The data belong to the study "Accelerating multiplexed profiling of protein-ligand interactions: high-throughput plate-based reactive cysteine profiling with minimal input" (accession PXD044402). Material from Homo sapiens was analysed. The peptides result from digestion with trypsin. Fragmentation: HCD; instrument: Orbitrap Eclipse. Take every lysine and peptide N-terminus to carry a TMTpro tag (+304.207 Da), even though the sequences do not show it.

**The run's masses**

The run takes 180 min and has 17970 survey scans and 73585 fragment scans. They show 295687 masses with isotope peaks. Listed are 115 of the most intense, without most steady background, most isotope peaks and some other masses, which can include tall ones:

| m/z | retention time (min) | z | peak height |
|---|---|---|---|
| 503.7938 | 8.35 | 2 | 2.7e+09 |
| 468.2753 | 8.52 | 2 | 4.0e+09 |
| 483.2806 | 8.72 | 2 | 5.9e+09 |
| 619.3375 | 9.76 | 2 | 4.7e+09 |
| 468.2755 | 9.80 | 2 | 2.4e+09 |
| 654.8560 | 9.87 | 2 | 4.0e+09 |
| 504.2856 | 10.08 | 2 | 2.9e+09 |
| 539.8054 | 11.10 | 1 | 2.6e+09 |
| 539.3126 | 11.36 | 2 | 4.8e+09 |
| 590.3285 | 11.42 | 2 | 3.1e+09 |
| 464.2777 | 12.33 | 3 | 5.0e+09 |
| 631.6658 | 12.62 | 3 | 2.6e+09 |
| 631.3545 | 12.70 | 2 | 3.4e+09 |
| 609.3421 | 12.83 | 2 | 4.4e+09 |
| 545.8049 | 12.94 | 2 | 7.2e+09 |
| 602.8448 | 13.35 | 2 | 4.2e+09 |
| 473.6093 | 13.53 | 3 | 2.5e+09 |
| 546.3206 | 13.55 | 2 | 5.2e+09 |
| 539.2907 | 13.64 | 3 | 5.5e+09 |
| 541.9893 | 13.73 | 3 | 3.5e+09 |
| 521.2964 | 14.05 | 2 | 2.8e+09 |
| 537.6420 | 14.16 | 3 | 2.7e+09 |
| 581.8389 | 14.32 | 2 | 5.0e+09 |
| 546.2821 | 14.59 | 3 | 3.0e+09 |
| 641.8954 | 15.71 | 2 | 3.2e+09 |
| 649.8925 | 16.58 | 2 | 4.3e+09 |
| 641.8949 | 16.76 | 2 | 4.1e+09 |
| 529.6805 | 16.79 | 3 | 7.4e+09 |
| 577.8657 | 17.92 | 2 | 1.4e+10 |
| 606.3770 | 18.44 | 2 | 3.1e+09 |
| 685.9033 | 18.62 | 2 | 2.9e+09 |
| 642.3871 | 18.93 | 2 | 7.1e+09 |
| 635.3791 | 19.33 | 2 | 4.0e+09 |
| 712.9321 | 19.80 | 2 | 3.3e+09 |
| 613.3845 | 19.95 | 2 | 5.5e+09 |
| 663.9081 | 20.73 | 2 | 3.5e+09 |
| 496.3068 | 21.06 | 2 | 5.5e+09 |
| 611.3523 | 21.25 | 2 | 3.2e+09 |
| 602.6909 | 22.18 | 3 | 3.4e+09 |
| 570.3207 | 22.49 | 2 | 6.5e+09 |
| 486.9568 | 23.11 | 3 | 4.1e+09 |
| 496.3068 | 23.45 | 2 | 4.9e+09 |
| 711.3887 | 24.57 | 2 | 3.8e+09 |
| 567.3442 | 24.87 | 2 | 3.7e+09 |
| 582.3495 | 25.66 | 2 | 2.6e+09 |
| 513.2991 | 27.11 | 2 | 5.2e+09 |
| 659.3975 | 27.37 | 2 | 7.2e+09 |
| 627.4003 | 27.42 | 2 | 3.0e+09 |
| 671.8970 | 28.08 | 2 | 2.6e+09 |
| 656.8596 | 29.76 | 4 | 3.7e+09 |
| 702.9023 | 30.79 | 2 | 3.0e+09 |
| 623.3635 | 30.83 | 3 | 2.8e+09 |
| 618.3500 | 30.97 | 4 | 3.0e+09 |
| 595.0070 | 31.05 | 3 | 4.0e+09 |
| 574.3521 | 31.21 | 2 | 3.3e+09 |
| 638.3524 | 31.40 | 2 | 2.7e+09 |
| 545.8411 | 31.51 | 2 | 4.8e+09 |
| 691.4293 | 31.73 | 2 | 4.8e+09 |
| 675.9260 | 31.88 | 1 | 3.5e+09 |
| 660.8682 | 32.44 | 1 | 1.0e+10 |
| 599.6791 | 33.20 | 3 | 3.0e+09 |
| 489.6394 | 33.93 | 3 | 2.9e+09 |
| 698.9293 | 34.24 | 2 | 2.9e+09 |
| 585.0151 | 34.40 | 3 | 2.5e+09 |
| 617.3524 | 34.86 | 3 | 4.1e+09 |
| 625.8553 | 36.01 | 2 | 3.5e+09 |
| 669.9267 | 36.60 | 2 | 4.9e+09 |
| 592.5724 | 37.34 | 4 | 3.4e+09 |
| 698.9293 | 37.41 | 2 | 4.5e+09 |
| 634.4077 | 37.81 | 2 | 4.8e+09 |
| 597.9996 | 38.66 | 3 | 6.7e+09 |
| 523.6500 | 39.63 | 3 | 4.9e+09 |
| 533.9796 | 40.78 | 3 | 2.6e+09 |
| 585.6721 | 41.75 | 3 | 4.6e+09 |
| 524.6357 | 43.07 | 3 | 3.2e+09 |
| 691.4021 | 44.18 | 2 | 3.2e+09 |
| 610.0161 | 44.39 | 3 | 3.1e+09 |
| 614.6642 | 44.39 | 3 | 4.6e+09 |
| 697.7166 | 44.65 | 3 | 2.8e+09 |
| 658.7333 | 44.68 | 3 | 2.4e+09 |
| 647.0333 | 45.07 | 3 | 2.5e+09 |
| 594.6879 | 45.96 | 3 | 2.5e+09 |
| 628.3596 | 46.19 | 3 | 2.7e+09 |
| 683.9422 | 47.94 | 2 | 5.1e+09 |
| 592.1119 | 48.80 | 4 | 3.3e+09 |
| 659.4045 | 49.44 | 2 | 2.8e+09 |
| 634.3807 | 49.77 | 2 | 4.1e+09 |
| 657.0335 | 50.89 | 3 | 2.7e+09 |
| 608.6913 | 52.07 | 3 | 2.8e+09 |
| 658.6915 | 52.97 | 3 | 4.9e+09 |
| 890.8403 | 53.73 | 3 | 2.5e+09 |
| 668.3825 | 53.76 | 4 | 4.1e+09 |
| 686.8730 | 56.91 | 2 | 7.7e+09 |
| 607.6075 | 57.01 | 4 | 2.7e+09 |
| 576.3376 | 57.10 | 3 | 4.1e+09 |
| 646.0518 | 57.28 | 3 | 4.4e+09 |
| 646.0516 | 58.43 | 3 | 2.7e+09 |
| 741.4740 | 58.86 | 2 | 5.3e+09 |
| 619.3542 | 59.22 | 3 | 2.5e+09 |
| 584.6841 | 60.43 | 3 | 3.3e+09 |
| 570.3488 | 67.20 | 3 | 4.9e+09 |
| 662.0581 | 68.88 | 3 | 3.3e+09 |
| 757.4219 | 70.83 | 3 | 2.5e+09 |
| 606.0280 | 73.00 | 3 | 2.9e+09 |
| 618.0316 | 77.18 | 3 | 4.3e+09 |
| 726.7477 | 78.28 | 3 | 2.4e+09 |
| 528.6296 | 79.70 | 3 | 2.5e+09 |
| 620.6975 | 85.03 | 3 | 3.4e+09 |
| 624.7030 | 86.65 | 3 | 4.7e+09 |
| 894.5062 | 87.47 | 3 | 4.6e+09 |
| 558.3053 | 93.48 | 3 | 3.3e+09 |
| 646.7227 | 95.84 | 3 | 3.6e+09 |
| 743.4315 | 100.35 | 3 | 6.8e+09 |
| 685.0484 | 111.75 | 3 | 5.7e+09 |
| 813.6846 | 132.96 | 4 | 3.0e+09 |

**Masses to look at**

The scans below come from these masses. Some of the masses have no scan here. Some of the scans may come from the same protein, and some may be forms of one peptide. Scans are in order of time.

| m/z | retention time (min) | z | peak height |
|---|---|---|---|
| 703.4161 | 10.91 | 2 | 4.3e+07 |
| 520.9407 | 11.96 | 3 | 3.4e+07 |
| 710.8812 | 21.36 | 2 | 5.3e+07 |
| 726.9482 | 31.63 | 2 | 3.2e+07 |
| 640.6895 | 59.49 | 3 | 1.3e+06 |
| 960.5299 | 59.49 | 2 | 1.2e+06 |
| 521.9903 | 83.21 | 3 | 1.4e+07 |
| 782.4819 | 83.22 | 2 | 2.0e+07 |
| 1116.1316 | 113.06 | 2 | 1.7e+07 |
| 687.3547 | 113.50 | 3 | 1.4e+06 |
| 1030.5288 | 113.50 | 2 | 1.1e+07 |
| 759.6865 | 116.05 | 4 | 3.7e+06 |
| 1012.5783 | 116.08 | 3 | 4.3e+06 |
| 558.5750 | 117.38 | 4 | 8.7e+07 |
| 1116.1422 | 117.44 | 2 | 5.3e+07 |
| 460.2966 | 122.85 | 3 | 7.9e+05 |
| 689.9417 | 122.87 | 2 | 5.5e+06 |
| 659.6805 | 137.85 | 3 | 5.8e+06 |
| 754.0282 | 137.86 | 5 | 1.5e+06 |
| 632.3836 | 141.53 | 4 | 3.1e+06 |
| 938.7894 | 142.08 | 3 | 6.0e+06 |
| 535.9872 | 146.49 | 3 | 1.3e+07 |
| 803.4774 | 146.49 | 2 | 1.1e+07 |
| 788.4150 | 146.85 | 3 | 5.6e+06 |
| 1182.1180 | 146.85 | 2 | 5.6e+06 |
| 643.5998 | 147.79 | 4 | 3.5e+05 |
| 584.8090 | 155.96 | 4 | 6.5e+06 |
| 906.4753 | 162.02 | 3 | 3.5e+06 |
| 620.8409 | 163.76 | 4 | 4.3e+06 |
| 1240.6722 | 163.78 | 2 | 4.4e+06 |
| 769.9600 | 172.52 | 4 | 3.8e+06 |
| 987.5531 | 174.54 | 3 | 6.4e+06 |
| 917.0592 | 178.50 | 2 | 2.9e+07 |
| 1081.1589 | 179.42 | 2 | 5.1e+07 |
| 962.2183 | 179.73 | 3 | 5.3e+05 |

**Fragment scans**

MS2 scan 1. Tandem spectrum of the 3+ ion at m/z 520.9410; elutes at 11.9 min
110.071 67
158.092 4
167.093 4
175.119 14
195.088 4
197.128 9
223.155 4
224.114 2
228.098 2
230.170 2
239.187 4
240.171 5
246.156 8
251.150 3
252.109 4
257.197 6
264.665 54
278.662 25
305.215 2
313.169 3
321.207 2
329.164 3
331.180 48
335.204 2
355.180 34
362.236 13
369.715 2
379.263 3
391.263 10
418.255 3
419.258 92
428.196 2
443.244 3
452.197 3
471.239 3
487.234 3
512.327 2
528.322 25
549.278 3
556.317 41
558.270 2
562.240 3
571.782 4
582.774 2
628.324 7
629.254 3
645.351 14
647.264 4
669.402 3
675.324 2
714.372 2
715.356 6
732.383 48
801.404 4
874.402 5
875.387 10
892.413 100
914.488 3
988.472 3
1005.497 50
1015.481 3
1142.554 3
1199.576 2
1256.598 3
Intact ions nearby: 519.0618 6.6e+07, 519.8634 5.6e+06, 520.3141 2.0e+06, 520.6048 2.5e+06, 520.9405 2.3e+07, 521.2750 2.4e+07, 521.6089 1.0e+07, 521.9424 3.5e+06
Fragment assignments: 175.12 (y1), 1142.55 (y9), 571.78 (y9++), 1199.58 (y10), 362.24 (b1), 419.26 (b2), 158.09 (y1-NH3), 391.26 (a2), 305.22 (cleaved tag)
Possible peptides:
1. GGFNM[Oxidation]R[Dimethyl]GGNFR | 25%
Source protein: Heterogeneous nuclear ribonucleoprotein U (HNRNPU, Q00839), if the peptide is right

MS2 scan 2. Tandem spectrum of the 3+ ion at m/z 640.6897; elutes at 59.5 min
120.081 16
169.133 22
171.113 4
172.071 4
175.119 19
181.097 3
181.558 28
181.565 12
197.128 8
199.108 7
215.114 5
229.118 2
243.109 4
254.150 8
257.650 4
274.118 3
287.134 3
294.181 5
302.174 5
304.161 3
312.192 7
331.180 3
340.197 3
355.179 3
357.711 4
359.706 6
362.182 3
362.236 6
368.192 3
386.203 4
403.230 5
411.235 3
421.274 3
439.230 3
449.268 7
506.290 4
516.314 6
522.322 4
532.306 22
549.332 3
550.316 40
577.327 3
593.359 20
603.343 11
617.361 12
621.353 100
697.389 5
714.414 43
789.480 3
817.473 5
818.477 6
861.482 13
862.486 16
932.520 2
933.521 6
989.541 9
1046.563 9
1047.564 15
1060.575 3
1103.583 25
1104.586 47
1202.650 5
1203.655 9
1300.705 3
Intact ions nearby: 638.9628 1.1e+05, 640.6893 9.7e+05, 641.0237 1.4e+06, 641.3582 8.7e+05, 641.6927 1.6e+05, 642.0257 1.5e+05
Fragment assignments: 175.12 (y1), 304.16 (y2), 403.23 (y3), 516.31 (y4), 617.36 (y5), 714.41 (y6), 357.71 (y6++), 861.48 (y7), 932.52 (y8), 989.54 (y9), 1046.56 (y10), 1103.58 (y11), 1202.65 (y12), 362.24 (b1), 449.27 (b2), 550.32 (b3), 621.35 (b4), 817.47 (b6), 287.13 (y2-NH3), 386.20 (y3-NH3), 697.39 (y6-NH3), 532.31 (b3-H2O), 603.34 (b4-H2O), 421.27 (a2), 522.32 (a3), 593.36 (a4), 789.48 (a6), 169.13 (int PV-CO), 171.11 (int PT-CO), 172.07 (int GGG), 181.10 (int PT-H2O), 197.13 (int PV), 199.11 (int PT), 229.12 (int VE), 243.11 (int GGGA), 254.15 (int PVG), 294.18 (int PTI-H2O), 312.19 (int PTI), 368.19 (int PVGGG), 439.23 (int PVGGGA), 120.08 (imm. F)
Possible peptides:
1. GSTAPVGGGAFPTIVER | 99%
Source protein: Protein disulfide-isomerase A6 (PDIA6, Q15084)

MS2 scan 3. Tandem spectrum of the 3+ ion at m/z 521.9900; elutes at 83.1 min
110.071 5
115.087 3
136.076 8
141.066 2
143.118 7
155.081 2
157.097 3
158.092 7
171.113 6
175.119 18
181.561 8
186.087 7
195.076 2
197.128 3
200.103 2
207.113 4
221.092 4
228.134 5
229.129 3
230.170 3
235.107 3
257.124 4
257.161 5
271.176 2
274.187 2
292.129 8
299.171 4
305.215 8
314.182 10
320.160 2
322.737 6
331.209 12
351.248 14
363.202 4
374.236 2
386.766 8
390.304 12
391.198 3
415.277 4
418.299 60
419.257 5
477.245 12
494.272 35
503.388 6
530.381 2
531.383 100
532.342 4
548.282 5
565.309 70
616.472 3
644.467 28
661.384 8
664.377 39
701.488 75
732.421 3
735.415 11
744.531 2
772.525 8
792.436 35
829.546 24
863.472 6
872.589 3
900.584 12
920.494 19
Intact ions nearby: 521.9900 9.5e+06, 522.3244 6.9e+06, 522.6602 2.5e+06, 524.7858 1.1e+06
Fragment assignments: 175.12 (y1), 274.19 (y2), 331.21 (y3), 494.27 (y4), 565.31 (y5), 664.38 (y6), 735.42 (y7), 792.44 (y8), 863.47 (y9), 920.49 (y10), 418.30 (b1), 531.38 (b2), 644.47 (b3), 701.49 (b4), 772.53 (b5), 829.55 (b6), 900.58 (b7), 158.09 (y1-NH3), 257.16 (y2-NH3), 314.18 (y3-NH3), 477.25 (y4-NH3), 548.28 (y5-NH3), 390.30 (a1), 503.39 (a2), 616.47 (a3), 744.53 (a5), 872.59 (a7), 143.12 (int LG-CO), 157.10 (int GV), 171.11 (int LG), 186.09 (int GAG), 200.10 (int AGA), 207.11 (int AY-CO), 221.09 (int YG), 228.13 (int GAV), 235.11 (int AY), 257.12 (int GAGA), 292.13 (int AYG), 299.17 (int LGAG), 320.16 (int YGV), 391.20 (int VAYG), 136.08 (imm. Y), 305.22 (cleaved tag)
Possible peptides:
1. LLLGAGAVAYGVR | 99%
Source protein: Prohibitin-2 (PHB2, Q99623)

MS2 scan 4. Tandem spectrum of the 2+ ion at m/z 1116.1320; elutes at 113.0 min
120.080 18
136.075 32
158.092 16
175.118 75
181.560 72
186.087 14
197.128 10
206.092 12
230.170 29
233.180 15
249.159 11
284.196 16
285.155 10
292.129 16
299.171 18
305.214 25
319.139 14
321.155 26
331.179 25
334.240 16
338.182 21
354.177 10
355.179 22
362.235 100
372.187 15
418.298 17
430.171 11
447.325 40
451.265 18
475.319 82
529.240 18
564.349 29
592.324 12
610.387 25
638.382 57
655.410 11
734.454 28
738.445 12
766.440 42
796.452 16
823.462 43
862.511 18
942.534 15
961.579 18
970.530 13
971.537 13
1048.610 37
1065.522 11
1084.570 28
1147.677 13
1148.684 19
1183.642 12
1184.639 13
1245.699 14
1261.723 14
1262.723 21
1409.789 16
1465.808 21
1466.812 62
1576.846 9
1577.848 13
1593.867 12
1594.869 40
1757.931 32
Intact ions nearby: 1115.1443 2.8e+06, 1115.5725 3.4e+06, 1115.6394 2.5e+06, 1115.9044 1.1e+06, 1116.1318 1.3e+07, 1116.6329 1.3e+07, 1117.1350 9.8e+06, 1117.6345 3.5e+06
Fragment assignments: 175.12 (y1), 338.18 (y2), 451.27 (y3), 564.35 (y4), 734.45 (y6), 862.51 (y7), 961.58 (y8), 1048.61 (y9), 1147.68 (y10), 1261.72 (y11), 1465.81 (y13), 1593.87 (y14), 362.24 (b1), 475.32 (b2), 638.38 (b3), 766.44 (b4), 823.46 (b5), 970.53 (b6), 1084.57 (b7), 1183.64 (b8), 158.09 (y1-NH3), 321.16 (y2-NH3), 1576.85 (y14-NH3), 334.24 (a1), 447.33 (a2), 610.39 (a3), 738.45 (a4), 942.53 (a6), 186.09 (int QG), 284.20 (int GII), 285.16 (int VQG), 292.13 (int YQ), 299.17 (int QGI), 319.14 (int GFN), 372.19 (int SVQG), 120.08 (imm. F), 136.08 (imm. Y), 305.21 (cleaved tag), 971.54 (b6 M+1), 1184.64 (b8 M+1), 1262.72 (y11 M+1), 1577.85 (y14-NH3 M+1)
Possible peptides:
1. GLYQGFNVSVQGIIIYR | 99%
Source protein: ADP/ATP translocase 2 (SLC25A5, P05141) (or a close relative)

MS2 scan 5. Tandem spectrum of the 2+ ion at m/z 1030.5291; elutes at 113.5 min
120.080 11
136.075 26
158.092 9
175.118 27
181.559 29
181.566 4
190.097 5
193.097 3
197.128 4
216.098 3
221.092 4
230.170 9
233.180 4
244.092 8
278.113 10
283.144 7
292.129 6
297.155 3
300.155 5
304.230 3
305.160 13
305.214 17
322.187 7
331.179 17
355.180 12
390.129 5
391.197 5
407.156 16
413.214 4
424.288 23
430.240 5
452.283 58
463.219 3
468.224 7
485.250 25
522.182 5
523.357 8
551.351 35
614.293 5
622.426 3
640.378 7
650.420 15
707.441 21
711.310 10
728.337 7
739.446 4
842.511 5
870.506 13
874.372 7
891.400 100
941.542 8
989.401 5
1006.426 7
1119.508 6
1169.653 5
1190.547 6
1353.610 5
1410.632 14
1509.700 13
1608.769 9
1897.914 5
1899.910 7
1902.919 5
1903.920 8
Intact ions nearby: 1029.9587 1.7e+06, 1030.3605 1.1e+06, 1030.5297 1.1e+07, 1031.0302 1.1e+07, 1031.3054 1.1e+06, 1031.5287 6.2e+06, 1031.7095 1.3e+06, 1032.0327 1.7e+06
Fragment assignments: 175.12 (y1), 322.19 (y2), 485.25 (y3), 614.29 (y4), 728.34 (y5), 891.40 (y6), 1006.43 (y7), 1119.51 (y8), 1190.55 (y9), 1353.61 (y10), 1410.63 (y11), 1509.70 (y12), 1608.77 (y13), 452.28 (b1), 551.35 (b2), 650.42 (b3), 707.44 (b4), 870.51 (b5), 941.54 (b6), 1169.65 (b8), 158.09 (y1-NH3), 305.16 (y2-NH3), 468.22 (y3-NH3), 711.31 (y5-NH3), 874.37 (y6-NH3), 989.40 (y7-NH3), 424.29 (a1), 523.36 (a2), 622.43 (a3), 842.51 (a5), 193.10 (int GY-CO), 216.10 (int NE-CO), 221.09 (int GY), 244.09 (int NE), 278.11 (int YN), 292.13 (int GYA), 300.16 (int ALD), 391.20 (int VGYA), 407.16 (int YNE), 463.22 (int YALD), 522.18 (int DYNE), 120.08 (imm. F), 136.08 (imm. Y), 305.21 (cleaved tag)
Possible peptides:
1. FVVGYALDYNEYFR | 99%
Source protein: Hypoxanthine-guanine phosphoribosyltransferase (HPRT1, P00492) (or a close relative)

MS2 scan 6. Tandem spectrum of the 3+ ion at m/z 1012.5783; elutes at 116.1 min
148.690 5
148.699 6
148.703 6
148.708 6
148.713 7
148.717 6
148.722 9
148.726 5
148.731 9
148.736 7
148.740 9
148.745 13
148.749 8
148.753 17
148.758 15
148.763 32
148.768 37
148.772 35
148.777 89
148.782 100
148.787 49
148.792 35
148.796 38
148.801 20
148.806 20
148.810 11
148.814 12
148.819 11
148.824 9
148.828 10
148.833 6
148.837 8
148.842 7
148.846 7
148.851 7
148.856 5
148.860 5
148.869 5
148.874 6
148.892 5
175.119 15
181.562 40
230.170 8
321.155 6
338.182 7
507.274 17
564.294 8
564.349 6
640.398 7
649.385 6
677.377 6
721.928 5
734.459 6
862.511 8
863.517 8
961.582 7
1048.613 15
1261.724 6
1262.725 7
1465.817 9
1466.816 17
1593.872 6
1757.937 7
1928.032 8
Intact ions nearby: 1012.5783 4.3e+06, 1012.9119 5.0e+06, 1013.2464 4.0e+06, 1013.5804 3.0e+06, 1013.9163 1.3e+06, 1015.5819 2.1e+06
Against scan 4, this peptide measures about 804.46 Da heavier. Shared peaks include scan 4's y4, y6, y7, y8, y9, y11, y13 and y14.
Fragment assignments: 175.12 (y1), 338.18 (y2), 564.35 (y4), 734.46 (y6), 862.51 (y7), 961.58 (y8), 1048.61 (y9), 1261.72 (y11), 1465.82 (y13), 1593.87 (y14), 507.27 (b2), 564.29 (b3), 677.38 (b4), 640.40 (b7++), 721.93 (b8++), 321.16 (y2-NH3), 649.39 (a4), 863.52 (y7 M+1), 1262.73 (y11 M+1)
Possible peptides:
1. SDGIKGLYQGFNVSVQGIIIYR | 99%
Source protein: ADP/ATP translocase 2 (SLC25A5, P05141)

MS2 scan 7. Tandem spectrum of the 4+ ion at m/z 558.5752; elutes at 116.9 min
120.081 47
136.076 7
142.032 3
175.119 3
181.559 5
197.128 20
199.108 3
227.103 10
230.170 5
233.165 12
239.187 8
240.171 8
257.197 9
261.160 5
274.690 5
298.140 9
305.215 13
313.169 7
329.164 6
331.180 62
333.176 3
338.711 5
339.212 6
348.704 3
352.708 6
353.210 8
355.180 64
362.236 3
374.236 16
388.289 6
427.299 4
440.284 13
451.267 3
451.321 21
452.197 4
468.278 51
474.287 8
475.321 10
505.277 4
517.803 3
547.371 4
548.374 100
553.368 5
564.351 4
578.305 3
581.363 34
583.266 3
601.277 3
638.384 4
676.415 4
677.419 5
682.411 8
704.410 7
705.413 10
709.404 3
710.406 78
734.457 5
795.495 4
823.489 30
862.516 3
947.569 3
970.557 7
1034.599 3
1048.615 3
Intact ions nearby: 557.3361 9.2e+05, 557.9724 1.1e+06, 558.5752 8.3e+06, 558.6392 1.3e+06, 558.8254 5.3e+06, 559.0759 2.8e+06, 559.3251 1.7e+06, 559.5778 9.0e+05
The same neutral mass as scan 4, in a different charge state, but 4 min later. The peaks in common include scan 4's b2, b3, y1, y3, y4, y6, y7 and y9.
Fragment assignments: 175.12 (y1), 451.27 (y3), 564.35 (y4), 734.46 (y6), 862.52 (y7), 1048.62 (y9), 362.24 (b1), 475.32 (b2), 638.38 (b3), 120.08 (imm. F), 136.08 (imm. Y), 305.22 (cleaved tag)
Possible peptides:
1. GLYQGFNVSVQGIIIYR | 90%
Source protein: ADP/ATP translocase 2 (SLC25A5, P05141) (or a close relative)

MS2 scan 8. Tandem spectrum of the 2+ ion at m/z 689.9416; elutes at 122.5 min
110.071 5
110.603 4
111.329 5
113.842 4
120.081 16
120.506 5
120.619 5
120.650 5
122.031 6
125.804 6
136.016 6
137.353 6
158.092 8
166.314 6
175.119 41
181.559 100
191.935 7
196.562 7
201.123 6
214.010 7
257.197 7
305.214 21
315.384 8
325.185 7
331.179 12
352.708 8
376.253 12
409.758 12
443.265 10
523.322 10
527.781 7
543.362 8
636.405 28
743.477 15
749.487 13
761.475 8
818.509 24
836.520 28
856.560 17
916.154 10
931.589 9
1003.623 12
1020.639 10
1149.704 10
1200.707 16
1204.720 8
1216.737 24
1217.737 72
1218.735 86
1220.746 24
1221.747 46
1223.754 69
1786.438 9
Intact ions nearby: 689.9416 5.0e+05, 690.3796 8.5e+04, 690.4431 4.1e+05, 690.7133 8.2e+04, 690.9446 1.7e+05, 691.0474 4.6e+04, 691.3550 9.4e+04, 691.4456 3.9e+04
Fragment assignments: 175.12 (y1), 543.36 (y5), 743.48 (y7), 856.56 (y8), 1003.62 (y9), 376.25 (b1), 523.32 (b2), 636.41 (b3), 749.49 (b4), 836.52 (b5), 1020.64 (b7), 158.09 (y1-NH3), 818.51 (b5-H2O), 931.59 (b6-H2O), 120.08 (imm. F), 305.21 (cleaved tag)
Possible peptides:
1. AFLLSLAALR | 99%
Source protein: 5'-3' exonuclease PLD3 (PLD3, Q8IV08)

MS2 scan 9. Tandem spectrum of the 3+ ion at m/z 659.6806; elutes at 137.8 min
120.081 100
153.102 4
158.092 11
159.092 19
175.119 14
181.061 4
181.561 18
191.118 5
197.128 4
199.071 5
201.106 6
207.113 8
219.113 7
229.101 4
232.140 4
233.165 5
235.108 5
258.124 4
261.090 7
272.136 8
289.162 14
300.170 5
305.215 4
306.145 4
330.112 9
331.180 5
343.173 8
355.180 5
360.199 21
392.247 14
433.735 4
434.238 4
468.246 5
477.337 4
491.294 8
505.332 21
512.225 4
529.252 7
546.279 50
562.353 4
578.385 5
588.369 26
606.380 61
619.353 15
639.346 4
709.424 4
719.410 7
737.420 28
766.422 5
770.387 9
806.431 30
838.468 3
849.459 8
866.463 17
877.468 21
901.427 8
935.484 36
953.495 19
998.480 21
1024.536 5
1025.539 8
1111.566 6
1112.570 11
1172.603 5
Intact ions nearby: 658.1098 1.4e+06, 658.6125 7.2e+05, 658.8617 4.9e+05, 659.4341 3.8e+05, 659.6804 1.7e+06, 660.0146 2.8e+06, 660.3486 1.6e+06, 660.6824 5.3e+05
Fragment assignments: 175.12 (y1), 232.14 (y2), 289.16 (y3), 360.20 (y4), 546.28 (y5), 806.43 (y7), 877.47 (y8), 1024.54 (y9), 1111.57 (y10), 392.25 (b1), 505.33 (b2), 606.38 (b3), 737.42 (b4), 866.46 (b5), 953.50 (b6), 158.09 (y1-NH3), 272.14 (y3-NH3), 343.17 (y4-NH3), 529.25 (y5-NH3), 588.37 (b3-H2O), 719.41 (b4-H2O), 935.48 (b6-H2O), 477.34 (a2), 578.39 (a3), 709.42 (a4), 838.47 (a5), 191.12 (int FA-CO), 207.11 (int SF-CO), 219.11 (int FA), 235.11 (int SF), 258.12 (int WA), 261.09 (int ME), 300.17 (int LW), 306.15 (int SFA), 120.08 (imm. F), 159.09 (imm. W), 305.22 (cleaved tag)
Possible peptides:
1. SLTMESFAFLWAGGR | 99%
Source protein: Heterogeneous nuclear ribonucleoprotein U (HNRNPU, Q00839)

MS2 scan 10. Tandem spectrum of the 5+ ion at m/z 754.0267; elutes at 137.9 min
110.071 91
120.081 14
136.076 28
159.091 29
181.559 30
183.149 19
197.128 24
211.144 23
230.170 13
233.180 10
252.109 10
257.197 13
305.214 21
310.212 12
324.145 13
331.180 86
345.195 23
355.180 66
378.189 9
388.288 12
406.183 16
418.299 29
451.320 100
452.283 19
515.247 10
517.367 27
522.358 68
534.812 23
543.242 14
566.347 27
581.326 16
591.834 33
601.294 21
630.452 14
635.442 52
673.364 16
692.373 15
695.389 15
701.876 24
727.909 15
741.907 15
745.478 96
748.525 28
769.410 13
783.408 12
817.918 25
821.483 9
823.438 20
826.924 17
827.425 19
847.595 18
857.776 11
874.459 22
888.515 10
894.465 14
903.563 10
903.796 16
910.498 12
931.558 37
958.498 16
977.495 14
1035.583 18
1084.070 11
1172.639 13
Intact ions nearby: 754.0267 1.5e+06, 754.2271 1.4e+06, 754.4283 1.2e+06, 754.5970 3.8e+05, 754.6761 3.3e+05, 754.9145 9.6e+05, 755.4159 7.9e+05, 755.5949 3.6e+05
Fragment assignments: 451.32 (y1), 522.36 (y2), 635.44 (y3), 748.53 (y4), 847.60 (y5), 418.30 (b1), 517.37 (b2), 630.45 (b3), 745.48 (b4), 931.56 (b5), 534.81 (b6++), 591.83 (b7++), 673.36 (b8++), 701.88 (b9++), 783.41 (b10++), 826.92 (b11++), 977.50 (b14++), 857.78 (b20+++), 817.92 (b11-H2O++), 874.46 (b12-H2O++), 903.56 (a5), 183.15 (int PL-CO), 211.14 (int PL), 252.11 (int HN), 310.21 (int PLV), 324.15 (int WH), 406.18 (int HGPN), 110.07 (imm. H), 136.08 (imm. Y), 159.09 (imm. W), 305.21 (cleaved tag), 827.43 (b11++ M+1)
Possible peptides:
1. LVIDWHNYGYSIMGLVHGPNHPLVLLAK picked at isotope +1 | 95%
Source protein: Chitobiosyldiphosphodolichol beta-mannosyltransferase (ALG1, Q9BT22)

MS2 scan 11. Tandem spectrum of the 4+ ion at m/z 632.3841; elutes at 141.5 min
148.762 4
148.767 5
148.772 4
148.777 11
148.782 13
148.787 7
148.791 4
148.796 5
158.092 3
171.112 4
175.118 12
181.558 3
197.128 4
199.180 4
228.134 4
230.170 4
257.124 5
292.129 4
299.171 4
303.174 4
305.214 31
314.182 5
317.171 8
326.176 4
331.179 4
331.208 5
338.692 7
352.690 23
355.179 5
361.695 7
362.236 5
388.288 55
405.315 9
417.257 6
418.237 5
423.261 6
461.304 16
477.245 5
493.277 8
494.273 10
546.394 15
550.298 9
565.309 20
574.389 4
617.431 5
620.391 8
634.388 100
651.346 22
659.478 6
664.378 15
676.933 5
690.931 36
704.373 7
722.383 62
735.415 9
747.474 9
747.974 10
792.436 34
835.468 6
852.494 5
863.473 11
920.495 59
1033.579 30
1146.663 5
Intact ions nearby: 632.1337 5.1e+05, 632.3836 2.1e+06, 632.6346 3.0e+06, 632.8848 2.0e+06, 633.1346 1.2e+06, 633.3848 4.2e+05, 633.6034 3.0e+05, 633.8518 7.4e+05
Relative to scan 3, this peptide measures about 962.56 Da heavier. Shared peaks include scan 3's y3, y4, y5, y6, y7, y8, y9 and y10.
Fragment assignments: 175.12 (y1), 331.21 (y3), 494.27 (y4), 565.31 (y5), 664.38 (y6), 735.42 (y7), 792.44 (y8), 863.47 (y9), 920.50 (y10), 1033.58 (y11), 1146.66 (y12), 362.24 (b1), 493.28 (b2), 550.30 (b3), 651.35 (b4), 722.38 (b5), 835.47 (b6), 634.39 (b7++), 690.93 (b8++), 747.47 (b9++), 158.09 (y1-NH3), 314.18 (y3-NH3), 477.25 (y4-NH3), 704.37 (b5-H2O), 171.11 (int LG), 228.13 (int GAV), 257.12 (int GAGA), 292.13 (int AYG), 299.17 (int LGAG), 546.39 (int LK), 617.43 (int ALK), 659.48 (int LKL), 305.21 (cleaved tag), 747.97 (b9++ M+1)
Possible peptides:
1. GMGTALKLLLGAGAVAYGVR | 99%
Source protein: Prohibitin-2 (PHB2, Q99623)

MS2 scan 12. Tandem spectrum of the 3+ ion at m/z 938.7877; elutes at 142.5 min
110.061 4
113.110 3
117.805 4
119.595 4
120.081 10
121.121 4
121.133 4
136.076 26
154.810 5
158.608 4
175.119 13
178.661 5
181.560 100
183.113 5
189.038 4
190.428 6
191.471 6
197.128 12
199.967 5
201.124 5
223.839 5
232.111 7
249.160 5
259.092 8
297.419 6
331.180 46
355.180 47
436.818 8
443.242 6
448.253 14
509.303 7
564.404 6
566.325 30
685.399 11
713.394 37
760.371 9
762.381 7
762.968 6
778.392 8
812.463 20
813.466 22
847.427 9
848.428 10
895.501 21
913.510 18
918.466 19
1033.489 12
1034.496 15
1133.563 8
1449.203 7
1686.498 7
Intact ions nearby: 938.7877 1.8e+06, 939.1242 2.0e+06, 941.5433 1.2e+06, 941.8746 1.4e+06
Fragment assignments: no assignments
Possible peptides: no confident match

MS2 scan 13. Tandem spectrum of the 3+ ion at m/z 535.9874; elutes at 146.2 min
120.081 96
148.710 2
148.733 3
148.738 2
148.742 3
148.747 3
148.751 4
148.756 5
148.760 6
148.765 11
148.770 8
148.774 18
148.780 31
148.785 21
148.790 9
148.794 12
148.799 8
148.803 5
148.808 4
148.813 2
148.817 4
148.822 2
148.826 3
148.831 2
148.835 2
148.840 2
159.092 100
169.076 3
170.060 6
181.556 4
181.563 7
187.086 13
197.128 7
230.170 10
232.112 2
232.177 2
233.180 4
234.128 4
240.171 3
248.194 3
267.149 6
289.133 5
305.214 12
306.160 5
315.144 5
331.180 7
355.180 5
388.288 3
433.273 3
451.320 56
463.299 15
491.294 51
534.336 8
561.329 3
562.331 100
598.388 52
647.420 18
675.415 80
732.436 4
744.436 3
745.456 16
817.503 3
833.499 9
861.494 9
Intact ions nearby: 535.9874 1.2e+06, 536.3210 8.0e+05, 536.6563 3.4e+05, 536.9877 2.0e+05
Fragment assignments: 451.32 (y1), 598.39 (y2), 745.46 (y3), 491.29 (b1), 562.33 (b2), 675.42 (b3), 861.49 (b4), 463.30 (a1), 534.34 (a2), 647.42 (a3), 833.50 (a4), 120.08 (imm. F), 159.09 (imm. W), 305.21 (cleaved tag)
Possible peptides:
1. WALWFFK | 99%
Source protein: Eukaryotic translation initiation factor 4E (EIF4E, P06730) (or a close relative)

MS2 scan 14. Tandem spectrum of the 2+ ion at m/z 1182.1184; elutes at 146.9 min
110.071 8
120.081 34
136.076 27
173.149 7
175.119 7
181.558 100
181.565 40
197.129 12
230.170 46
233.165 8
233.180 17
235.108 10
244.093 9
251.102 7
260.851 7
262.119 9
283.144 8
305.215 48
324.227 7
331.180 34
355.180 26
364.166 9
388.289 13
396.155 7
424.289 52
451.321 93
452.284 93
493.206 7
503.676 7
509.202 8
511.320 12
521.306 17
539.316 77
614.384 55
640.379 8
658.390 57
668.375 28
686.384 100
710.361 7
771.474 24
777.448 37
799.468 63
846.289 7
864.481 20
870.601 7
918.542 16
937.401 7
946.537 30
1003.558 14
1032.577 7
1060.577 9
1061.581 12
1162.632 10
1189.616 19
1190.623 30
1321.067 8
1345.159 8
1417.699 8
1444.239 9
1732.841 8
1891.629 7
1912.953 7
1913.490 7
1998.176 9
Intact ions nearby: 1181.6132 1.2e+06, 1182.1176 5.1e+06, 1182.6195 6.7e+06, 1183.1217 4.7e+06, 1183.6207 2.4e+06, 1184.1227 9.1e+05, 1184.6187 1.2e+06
Fragment assignments: 451.32 (y1), 614.38 (y2), 777.45 (y3), 864.48 (y4), 1417.70 (y9), 452.28 (b1), 539.32 (b2), 686.38 (b3), 799.47 (b4), 946.54 (b5), 1003.56 (b6), 1060.58 (b7), 1189.62 (b8), 521.31 (b2-H2O), 668.38 (b3-H2O), 424.29 (a1), 511.32 (a2), 658.39 (a3), 771.47 (a4), 918.54 (a5), 1032.58 (a7), 235.11 (int SF), 244.09 (int GGE), 251.10 (int YS), 262.12 (int FGG), 120.08 (imm. F), 136.08 (imm. Y), 305.22 (cleaved tag)
Possible peptides:
1. FSFLFGGEFYSYYK | 99%
Source protein: Calcium homeostasis endoplasmic reticulum protein (CHERP, Q8IWX8)

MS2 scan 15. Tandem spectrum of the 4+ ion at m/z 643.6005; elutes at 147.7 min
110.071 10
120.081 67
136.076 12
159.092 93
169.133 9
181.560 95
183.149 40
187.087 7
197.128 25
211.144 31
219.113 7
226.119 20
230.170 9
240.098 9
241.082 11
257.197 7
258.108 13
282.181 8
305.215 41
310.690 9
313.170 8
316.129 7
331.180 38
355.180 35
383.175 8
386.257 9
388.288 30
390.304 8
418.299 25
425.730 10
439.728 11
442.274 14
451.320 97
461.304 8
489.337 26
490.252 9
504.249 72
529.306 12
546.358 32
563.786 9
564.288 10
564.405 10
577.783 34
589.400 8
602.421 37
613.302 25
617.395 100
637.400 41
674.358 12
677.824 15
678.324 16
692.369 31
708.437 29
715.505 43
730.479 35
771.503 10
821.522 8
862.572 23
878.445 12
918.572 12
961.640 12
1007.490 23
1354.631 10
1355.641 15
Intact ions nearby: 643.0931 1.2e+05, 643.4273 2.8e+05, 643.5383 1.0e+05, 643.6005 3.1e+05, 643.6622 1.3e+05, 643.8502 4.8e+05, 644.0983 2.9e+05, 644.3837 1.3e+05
Fragment assignments: 451.32 (y1), 637.40 (y2), 708.44 (y3), 821.52 (y4), 918.57 (y5), 442.27 (b1), 529.31 (b2), 692.37 (b3), 878.45 (b4), 439.73 (b4++), 1007.49 (b5), 504.25 (b5++), 577.78 (b6++), 613.30 (b7++), 1354.63 (b8), 677.82 (b8++), 310.69 (y2-NH3++), 674.36 (b3-H2O), 183.15 (int IP-CO), 211.14 (int IP), 219.11 (int FA), 282.18 (int PLA), 316.13 (int WE), 110.07 (imm. H), 120.08 (imm. F), 136.08 (imm. Y), 159.09 (imm. W), 305.22 (cleaved tag), 678.32 (b8++ M+1), 1355.64 (b8 M+1)
Possible peptides:
1. HSYWEFAEWIPLAWK | 99%
Source protein: General transcription factor 3C polypeptide 2 (GTF3C2, Q8WUA4)

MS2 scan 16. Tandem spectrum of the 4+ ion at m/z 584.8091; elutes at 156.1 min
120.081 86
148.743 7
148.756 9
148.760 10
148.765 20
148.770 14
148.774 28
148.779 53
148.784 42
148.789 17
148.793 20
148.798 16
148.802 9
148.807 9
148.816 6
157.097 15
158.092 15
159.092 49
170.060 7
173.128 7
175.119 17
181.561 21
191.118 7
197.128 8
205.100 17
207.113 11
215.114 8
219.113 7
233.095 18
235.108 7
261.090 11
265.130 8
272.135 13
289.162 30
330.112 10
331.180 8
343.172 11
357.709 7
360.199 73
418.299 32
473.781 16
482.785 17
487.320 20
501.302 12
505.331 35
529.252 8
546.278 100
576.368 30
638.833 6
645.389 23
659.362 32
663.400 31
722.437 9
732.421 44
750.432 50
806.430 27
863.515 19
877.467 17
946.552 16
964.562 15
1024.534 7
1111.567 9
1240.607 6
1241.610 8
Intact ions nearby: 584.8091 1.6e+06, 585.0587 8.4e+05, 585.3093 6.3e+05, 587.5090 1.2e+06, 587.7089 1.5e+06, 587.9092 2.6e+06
Fragment assignments: 175.12 (y1), 289.16 (y3), 360.20 (y4), 546.28 (y5), 659.36 (y6), 806.43 (y7), 877.47 (y8), 1024.53 (y9), 1111.57 (y10), 1240.61 (y11), 418.30 (b1), 505.33 (b2), 576.37 (b3), 663.40 (b4), 750.43 (b5), 863.52 (b6), 964.56 (b7), 158.09 (y1-NH3), 215.11 (y2-NH3), 272.14 (y3-NH3), 343.17 (y4-NH3), 529.25 (y5-NH3), 265.13 (y5-NH3++), 487.32 (b2-H2O), 645.39 (b4-H2O), 732.42 (b5-H2O), 946.55 (b7-H2O), 722.44 (a5), 191.12 (int FA-CO), 205.10 (int TM-CO), 207.11 (int SF-CO), 219.11 (int FA), 233.10 (int TM), 235.11 (int SF), 261.09 (int ME), 120.08 (imm. F), 159.09 (imm. W), 1241.61 (y11 M+1)
Possible peptides:
1. LSASSLTMESFAFLWAGGR picked at isotope +1 | 99%
Source protein: Heterogeneous nuclear ribonucleoprotein U (HNRNPU, Q00839)

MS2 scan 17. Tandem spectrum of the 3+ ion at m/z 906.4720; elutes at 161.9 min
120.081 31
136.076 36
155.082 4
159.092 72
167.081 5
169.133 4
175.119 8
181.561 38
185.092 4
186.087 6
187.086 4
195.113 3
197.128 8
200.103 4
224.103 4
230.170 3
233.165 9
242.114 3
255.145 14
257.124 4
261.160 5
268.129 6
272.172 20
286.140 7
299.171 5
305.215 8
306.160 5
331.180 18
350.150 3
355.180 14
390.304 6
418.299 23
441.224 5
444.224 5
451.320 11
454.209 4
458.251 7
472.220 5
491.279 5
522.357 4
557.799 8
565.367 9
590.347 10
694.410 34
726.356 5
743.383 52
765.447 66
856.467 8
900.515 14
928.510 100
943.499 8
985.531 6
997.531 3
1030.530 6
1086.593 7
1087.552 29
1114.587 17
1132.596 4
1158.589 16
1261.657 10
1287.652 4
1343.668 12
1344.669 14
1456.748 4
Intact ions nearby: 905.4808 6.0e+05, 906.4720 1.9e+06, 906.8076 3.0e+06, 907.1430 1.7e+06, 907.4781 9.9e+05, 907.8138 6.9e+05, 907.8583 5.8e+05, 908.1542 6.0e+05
Fragment assignments: 175.12 (y1), 272.17 (y2), 458.25 (y3), 743.38 (y6), 856.47 (y7), 943.50 (y8), 1030.53 (y9), 1087.55 (y10), 1158.59 (y11), 1343.67 (y13), 1456.75 (y14), 418.30 (b1), 565.37 (b2), 694.41 (b3), 765.45 (b4), 928.51 (b5), 1114.59 (b6), 1261.66 (b7), 255.15 (y2-NH3), 441.22 (y3-NH3), 726.36 (y6-NH3), 390.30 (a1), 900.52 (a5), 1086.59 (a6), 167.08 (int PS-H2O), 185.09 (int PS), 186.09 (int GQ), 200.10 (int QA), 233.17 (int FL-CO), 257.12 (int GQA), 261.16 (int FL), 268.13 (int PST-H2O), 286.14 (int PST), 299.17 (int LGQ), 350.15 (int YW), 472.22 (int PSTW), 120.08 (imm. F), 136.08 (imm. Y), 159.09 (imm. W), 305.22 (cleaved tag), 1344.67 (y13 M+1)
Possible peptides:
1. IFEAYWFLGQAGSSIPSTWPR | 99%
Source protein: 5'-3' exonuclease PLD3 (PLD3, Q8IV08)

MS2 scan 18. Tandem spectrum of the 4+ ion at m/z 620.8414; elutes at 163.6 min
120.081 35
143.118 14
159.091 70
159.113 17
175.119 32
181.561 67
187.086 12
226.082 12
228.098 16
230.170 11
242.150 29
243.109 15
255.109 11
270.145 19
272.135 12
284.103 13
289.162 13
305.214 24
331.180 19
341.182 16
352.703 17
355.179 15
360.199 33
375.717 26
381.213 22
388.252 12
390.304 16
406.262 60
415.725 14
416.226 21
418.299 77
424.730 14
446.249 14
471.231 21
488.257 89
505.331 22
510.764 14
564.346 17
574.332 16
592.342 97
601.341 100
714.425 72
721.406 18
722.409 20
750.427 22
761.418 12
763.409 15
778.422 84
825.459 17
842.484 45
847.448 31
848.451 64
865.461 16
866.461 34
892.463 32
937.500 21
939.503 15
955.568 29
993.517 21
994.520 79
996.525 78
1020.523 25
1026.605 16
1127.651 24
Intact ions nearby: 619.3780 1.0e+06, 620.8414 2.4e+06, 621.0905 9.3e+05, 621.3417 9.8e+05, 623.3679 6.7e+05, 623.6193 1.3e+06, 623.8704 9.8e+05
Fragment assignments: 175.12 (y1), 289.16 (y2), 360.20 (y3), 488.26 (y4), 601.34 (y5), 714.43 (y6), 842.48 (y7), 955.57 (y8), 1026.61 (y9), 1127.65 (y10), 406.26 (b1), 592.34 (b2), 778.42 (b3), 892.46 (b4), 1020.52 (b5), 272.14 (y2-NH3), 471.23 (y4-NH3), 825.46 (y7-NH3), 574.33 (b2-H2O), 750.43 (a3), 242.15 (int LQ), 243.11 (int NQ), 120.08 (imm. F), 159.09 (imm. W), 305.21 (cleaved tag)
Possible peptides:
1. TWWNQFSVTALQLLQANR | 99%
Source protein: Synaptic vesicle membrane protein VAT-1 homolog (VAT1, Q99536)

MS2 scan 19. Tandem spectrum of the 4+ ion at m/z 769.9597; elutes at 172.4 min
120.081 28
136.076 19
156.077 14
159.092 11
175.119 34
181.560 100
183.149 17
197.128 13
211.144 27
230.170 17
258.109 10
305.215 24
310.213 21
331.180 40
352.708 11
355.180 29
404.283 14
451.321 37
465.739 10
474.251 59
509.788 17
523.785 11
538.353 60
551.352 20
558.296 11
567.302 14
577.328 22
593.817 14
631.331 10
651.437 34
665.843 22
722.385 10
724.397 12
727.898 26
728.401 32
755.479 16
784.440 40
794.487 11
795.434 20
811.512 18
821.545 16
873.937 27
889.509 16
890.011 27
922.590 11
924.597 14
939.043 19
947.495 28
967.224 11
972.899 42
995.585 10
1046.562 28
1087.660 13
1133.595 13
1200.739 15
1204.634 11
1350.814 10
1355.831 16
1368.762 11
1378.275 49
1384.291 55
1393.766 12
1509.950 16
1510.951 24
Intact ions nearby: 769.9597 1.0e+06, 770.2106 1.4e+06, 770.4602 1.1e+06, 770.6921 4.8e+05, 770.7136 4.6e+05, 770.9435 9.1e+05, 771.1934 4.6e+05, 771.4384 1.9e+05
Fragment assignments: 175.12 (y1), 811.51 (y4), 924.60 (y5), 1087.66 (y6), 1200.74 (y7), 1509.95 (y10), 755.48 (y10++), 577.33 (b3), 724.40 (b4), 795.43 (b5), 727.90 (b10++), 784.44 (b11++), 889.51 (b13++), 939.04 (b14++), 995.59 (b15++), 794.49 (y4-NH3), 310.21 (int PLV), 120.08 (imm. F), 136.08 (imm. Y), 159.09 (imm. W), 305.22 (cleaved tag), 728.40 (b10++ M+1), 890.01 (b13++ M+1), 1510.95 (y10 M+1)
Possible peptides:
1. GSQFAIRWGFIPLVIYLGFKR | 99%
Source protein: Mitochondrial import receptor subunit TOM7 homolog (TOMM7, Q9P0U1)

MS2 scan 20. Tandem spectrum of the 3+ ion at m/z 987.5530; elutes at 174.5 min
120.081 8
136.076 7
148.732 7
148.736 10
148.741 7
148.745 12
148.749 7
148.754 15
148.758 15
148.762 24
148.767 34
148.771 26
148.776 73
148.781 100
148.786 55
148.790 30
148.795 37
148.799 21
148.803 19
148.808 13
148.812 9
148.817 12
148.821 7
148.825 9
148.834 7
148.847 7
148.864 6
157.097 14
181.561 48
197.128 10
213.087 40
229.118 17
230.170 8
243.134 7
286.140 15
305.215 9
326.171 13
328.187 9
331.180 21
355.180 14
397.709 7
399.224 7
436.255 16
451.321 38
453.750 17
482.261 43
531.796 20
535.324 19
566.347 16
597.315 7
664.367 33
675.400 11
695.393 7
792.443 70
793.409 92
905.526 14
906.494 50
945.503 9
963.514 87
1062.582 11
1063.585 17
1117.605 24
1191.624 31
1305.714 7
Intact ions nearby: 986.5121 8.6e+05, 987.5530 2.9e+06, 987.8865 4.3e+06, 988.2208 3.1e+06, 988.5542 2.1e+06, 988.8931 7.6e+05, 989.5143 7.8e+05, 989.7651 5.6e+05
Fragment assignments: 451.32 (y1), 566.35 (y2), 695.39 (y3), 792.44 (y4), 905.53 (y5), 1117.61 (y7), 436.26 (b1), 535.32 (b2), 664.37 (b3), 793.41 (b4), 906.49 (b5), 963.51 (b6), 1062.58 (b7), 1191.62 (b8), 945.50 (b6-H2O), 286.14 (int GVE), 326.17 (int DLP), 328.19 (int VLD), 399.22 (int EIGV), 305.22 (cleaved tag)
Possible peptides:
1. MVEEIGVELVVLDLPDLPEDK | 99%
Source protein: Hypoxia up-regulated protein 1 (HYOU1, Q9Y4L1)

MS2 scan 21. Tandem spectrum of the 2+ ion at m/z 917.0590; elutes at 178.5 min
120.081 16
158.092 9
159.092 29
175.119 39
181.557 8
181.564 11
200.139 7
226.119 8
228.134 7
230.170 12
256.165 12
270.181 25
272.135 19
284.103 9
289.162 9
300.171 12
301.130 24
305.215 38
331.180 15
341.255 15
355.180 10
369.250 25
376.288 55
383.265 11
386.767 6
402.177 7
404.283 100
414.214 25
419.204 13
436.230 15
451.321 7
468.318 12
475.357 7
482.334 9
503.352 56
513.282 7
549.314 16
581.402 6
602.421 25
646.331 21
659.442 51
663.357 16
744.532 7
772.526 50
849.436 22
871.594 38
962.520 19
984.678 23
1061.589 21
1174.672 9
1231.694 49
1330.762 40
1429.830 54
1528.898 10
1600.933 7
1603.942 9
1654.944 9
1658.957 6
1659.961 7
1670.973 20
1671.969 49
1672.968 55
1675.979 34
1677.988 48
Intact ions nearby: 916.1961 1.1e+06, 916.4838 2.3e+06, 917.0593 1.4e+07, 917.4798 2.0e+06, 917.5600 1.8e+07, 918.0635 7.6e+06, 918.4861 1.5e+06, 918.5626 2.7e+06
Fragment assignments: 175.12 (y1), 289.16 (y2), 436.23 (y3), 549.31 (y4), 663.36 (y5), 849.44 (y6), 962.52 (y7), 1061.59 (y8), 1174.67 (y9), 1231.69 (y10), 1330.76 (y11), 1429.83 (y12), 404.28 (b1), 503.35 (b2), 602.42 (b3), 659.44 (b4), 772.53 (b5), 871.59 (b6), 984.68 (b7), 158.09 (y1-NH3), 272.14 (y2-NH3), 419.20 (y3-NH3), 646.33 (y5-NH3), 376.29 (a1), 475.36 (a2), 744.53 (a5), 200.14 (int NI-CO), 228.13 (int NI), 256.17 (int VVG), 270.18 (int VGI), 300.17 (int LW), 301.13 (int WN), 369.25 (int VVGI), 383.27 (int GIVL), 414.21 (int LWN), 513.28 (int VLWN), 120.08 (imm. F), 159.09 (imm. W), 305.22 (cleaved tag)
Possible peptides:
1. VVVGIVLWNIFNR | 99%
Source protein: Apoptosis-inducing factor 1, mitochondrial (AIFM1, O95831)

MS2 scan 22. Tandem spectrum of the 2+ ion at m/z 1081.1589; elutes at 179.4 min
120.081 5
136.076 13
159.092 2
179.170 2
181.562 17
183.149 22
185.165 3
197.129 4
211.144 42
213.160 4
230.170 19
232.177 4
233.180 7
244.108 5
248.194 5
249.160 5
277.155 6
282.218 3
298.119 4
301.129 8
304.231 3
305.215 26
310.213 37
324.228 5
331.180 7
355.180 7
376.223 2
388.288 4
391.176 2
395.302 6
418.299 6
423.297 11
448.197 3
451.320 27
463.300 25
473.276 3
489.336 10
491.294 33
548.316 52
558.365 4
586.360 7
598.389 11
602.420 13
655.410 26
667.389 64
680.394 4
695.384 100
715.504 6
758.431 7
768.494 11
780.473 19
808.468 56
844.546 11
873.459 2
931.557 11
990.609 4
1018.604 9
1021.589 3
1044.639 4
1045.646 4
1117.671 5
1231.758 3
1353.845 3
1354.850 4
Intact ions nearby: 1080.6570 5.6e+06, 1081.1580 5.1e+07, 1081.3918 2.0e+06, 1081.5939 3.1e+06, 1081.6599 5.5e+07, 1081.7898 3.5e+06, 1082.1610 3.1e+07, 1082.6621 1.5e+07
Fragment assignments: 451.32 (y1), 598.39 (y2), 655.41 (y3), 768.49 (y4), 931.56 (y5), 1044.64 (y6), 1353.85 (y9), 491.29 (b1), 548.32 (b2), 695.38 (b3), 808.47 (b4), 1018.60 (b6), 1117.67 (b7), 463.30 (a1), 667.39 (a3), 780.47 (a4), 990.61 (a6), 183.15 (int IP-CO), 185.17 (int LV-CO), 211.14 (int IP), 213.16 (int LV), 249.16 (int IY-CO), 277.16 (int IY), 310.21 (int PLV), 324.23 (int IPL), 376.22 (int VIY), 423.30 (int IPLV), 586.36 (int PLVIY), 120.08 (imm. F), 136.08 (imm. Y), 159.09 (imm. W), 305.22 (cleaved tag), 1045.65 (y6 M+1), 1354.85 (y9 M+1)
Possible peptides:
1. WGFIPLVIYLGFK | 99%
Source protein: Mitochondrial import receptor subunit TOM7 homolog (TOMM7, Q9P0U1)

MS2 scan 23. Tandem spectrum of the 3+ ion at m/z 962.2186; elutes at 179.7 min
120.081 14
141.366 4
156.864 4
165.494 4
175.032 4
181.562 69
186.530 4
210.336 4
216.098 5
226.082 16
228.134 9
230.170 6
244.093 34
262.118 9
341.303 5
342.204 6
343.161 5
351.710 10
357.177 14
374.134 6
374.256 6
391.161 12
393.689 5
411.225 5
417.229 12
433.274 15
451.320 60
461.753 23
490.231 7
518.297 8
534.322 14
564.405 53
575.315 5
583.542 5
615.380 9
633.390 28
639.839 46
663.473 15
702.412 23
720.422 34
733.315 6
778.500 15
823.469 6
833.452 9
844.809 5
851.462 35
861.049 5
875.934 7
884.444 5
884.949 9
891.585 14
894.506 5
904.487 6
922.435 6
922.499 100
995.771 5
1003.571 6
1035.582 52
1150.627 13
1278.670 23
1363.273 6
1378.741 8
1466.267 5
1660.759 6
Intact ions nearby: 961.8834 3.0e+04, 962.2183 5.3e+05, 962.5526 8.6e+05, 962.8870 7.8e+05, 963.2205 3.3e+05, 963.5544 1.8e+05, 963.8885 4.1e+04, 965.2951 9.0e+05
Fragment assignments: 451.32 (y1), 564.41 (y2), 663.47 (y3), 778.50 (y4), 891.59 (y5), 433.27 (b1), 534.32 (b2), 633.39 (b3), 720.42 (b4), 851.46 (b5), 922.50 (b6), 1035.58 (b7), 1278.67 (b9), 615.38 (b3-H2O), 702.41 (b4-H2O), 833.45 (b5-H2O), 904.49 (b6-H2O), 823.47 (a5), 894.51 (a6), 216.10 (int NE-CO), 226.08 (int NE-H2O), 228.13 (int IN), 244.09 (int NE), 262.12 (int FN), 342.20 (int ILD), 343.16 (int NEV), 357.18 (int INE), 391.16 (int FNE), 490.23 (int NEVF), 120.08 (imm. F)
Possible peptides:
1. QTVSMAINEVFNELILDVLK | 99%
Source protein: Switch-associated protein 70 (SWAP70, Q9UH65)

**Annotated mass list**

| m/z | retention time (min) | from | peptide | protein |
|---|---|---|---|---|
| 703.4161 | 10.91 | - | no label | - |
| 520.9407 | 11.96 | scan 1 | GGFNM[Oxidation]R[Dimethyl]GGNFR (only a guess) | HNRNPU, if the peptide is right |
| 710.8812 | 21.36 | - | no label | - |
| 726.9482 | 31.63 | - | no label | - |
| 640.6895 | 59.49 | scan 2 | GSTAPVGGGAFPTIVER | PDIA6 |
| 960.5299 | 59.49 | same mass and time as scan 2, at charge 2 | GSTAPVGGGAFPTIVER | PDIA6 |
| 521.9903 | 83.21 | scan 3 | LLLGAGAVAYGVR | PHB2 |
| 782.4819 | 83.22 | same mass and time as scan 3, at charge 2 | LLLGAGAVAYGVR | PHB2 |
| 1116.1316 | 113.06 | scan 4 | GLYQGFNVSVQGIIIYR | SLC25A5 (or a close relative) |
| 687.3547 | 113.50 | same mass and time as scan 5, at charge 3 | FVVGYALDYNEYFR | HPRT1 (or a close relative) |
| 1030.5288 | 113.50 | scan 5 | FVVGYALDYNEYFR | HPRT1 (or a close relative) |
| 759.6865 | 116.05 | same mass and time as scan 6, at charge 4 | SDGIKGLYQGFNVSVQGIIIYR | SLC25A5 |
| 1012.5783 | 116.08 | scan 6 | SDGIKGLYQGFNVSVQGIIIYR | SLC25A5 |
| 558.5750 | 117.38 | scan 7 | GLYQGFNVSVQGIIIYR | SLC25A5 (or a close relative) |
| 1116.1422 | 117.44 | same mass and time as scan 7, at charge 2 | GLYQGFNVSVQGIIIYR | SLC25A5 (or a close relative) |
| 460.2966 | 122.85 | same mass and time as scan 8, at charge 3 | AFLLSLAALR | PLD3 |
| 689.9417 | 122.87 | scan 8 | AFLLSLAALR | PLD3 |
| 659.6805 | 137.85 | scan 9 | SLTMESFAFLWAGGR | HNRNPU |
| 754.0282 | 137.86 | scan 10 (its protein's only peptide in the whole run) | LVIDWHNYGYSIMGLVHGPNHPLVLLAK picked at isotope +1 | ALG1 (rests on one peptide) |
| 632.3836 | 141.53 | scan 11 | GMGTALKLLLGAGAVAYGVR | PHB2 |
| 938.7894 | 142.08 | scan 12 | no label | - |
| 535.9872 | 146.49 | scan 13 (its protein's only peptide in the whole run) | WALWFFK | EIF4E (or a close relative) (rests on one peptide) |
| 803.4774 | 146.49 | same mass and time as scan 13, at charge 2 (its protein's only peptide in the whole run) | WALWFFK | EIF4E (or a close relative) (rests on one peptide) |
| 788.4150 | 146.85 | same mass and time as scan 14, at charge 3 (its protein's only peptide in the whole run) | FSFLFGGEFYSYYK | CHERP (rests on one peptide) |
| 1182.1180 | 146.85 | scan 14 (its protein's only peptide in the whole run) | FSFLFGGEFYSYYK | CHERP (rests on one peptide) |
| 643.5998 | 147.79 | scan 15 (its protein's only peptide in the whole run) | HSYWEFAEWIPLAWK | GTF3C2 (rests on one peptide) |
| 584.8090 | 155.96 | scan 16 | LSASSLTMESFAFLWAGGR picked at isotope +1 | HNRNPU |
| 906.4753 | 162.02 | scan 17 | IFEAYWFLGQAGSSIPSTWPR | PLD3 |
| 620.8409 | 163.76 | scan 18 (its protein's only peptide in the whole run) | TWWNQFSVTALQLLQANR | VAT1 (rests on one peptide) |
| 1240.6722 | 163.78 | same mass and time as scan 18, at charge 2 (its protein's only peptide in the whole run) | TWWNQFSVTALQLLQANR | VAT1 (rests on one peptide) |
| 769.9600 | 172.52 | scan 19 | GSQFAIRWGFIPLVIYLGFKR | TOMM7 |
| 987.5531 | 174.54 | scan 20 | MVEEIGVELVVLDLPDLPEDK | HYOU1 |
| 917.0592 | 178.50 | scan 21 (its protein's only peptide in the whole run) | VVVGIVLWNIFNR | AIFM1 (rests on one peptide) |
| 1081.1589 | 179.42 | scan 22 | WGFIPLVIYLGFK | TOMM7 |
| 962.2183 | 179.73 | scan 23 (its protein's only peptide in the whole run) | QTVSMAINEVFNELILDVLK | SWAP70 (rests on one peptide) |

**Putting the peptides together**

- Scans 3 and 11: 2 peptides of Prohibitin-2 (PHB2, Q99623). These scans cover residues 18-37 of its 299 residues.
- Scans 4, 6 and 7: 2 peptides of ADP/ATP translocase 2 (SLC25A5, P05141). These scans cover residues 167-188 of its 298 residues. 1 of the peptides could also come from a close relative.
- Scans 8 and 17: 2 peptides of 5'-3' exonuclease PLD3 (PLD3, Q8IV08). These scans cover residues 247-267 and 376-385 of its 490 residues.
- Scans 9 and 16: 2 peptides of Heterogeneous nuclear ribonucleoprotein U (HNRNPU, Q00839). These scans cover residues 306-324 of its 825 residues. Scan 1 may belong here too.
- Scans 19 and 22: 2 peptides of Mitochondrial import receptor subunit TOM7 homolog (TOMM7, Q9P0U1). These scans cover residues 18-38 of its 55 residues.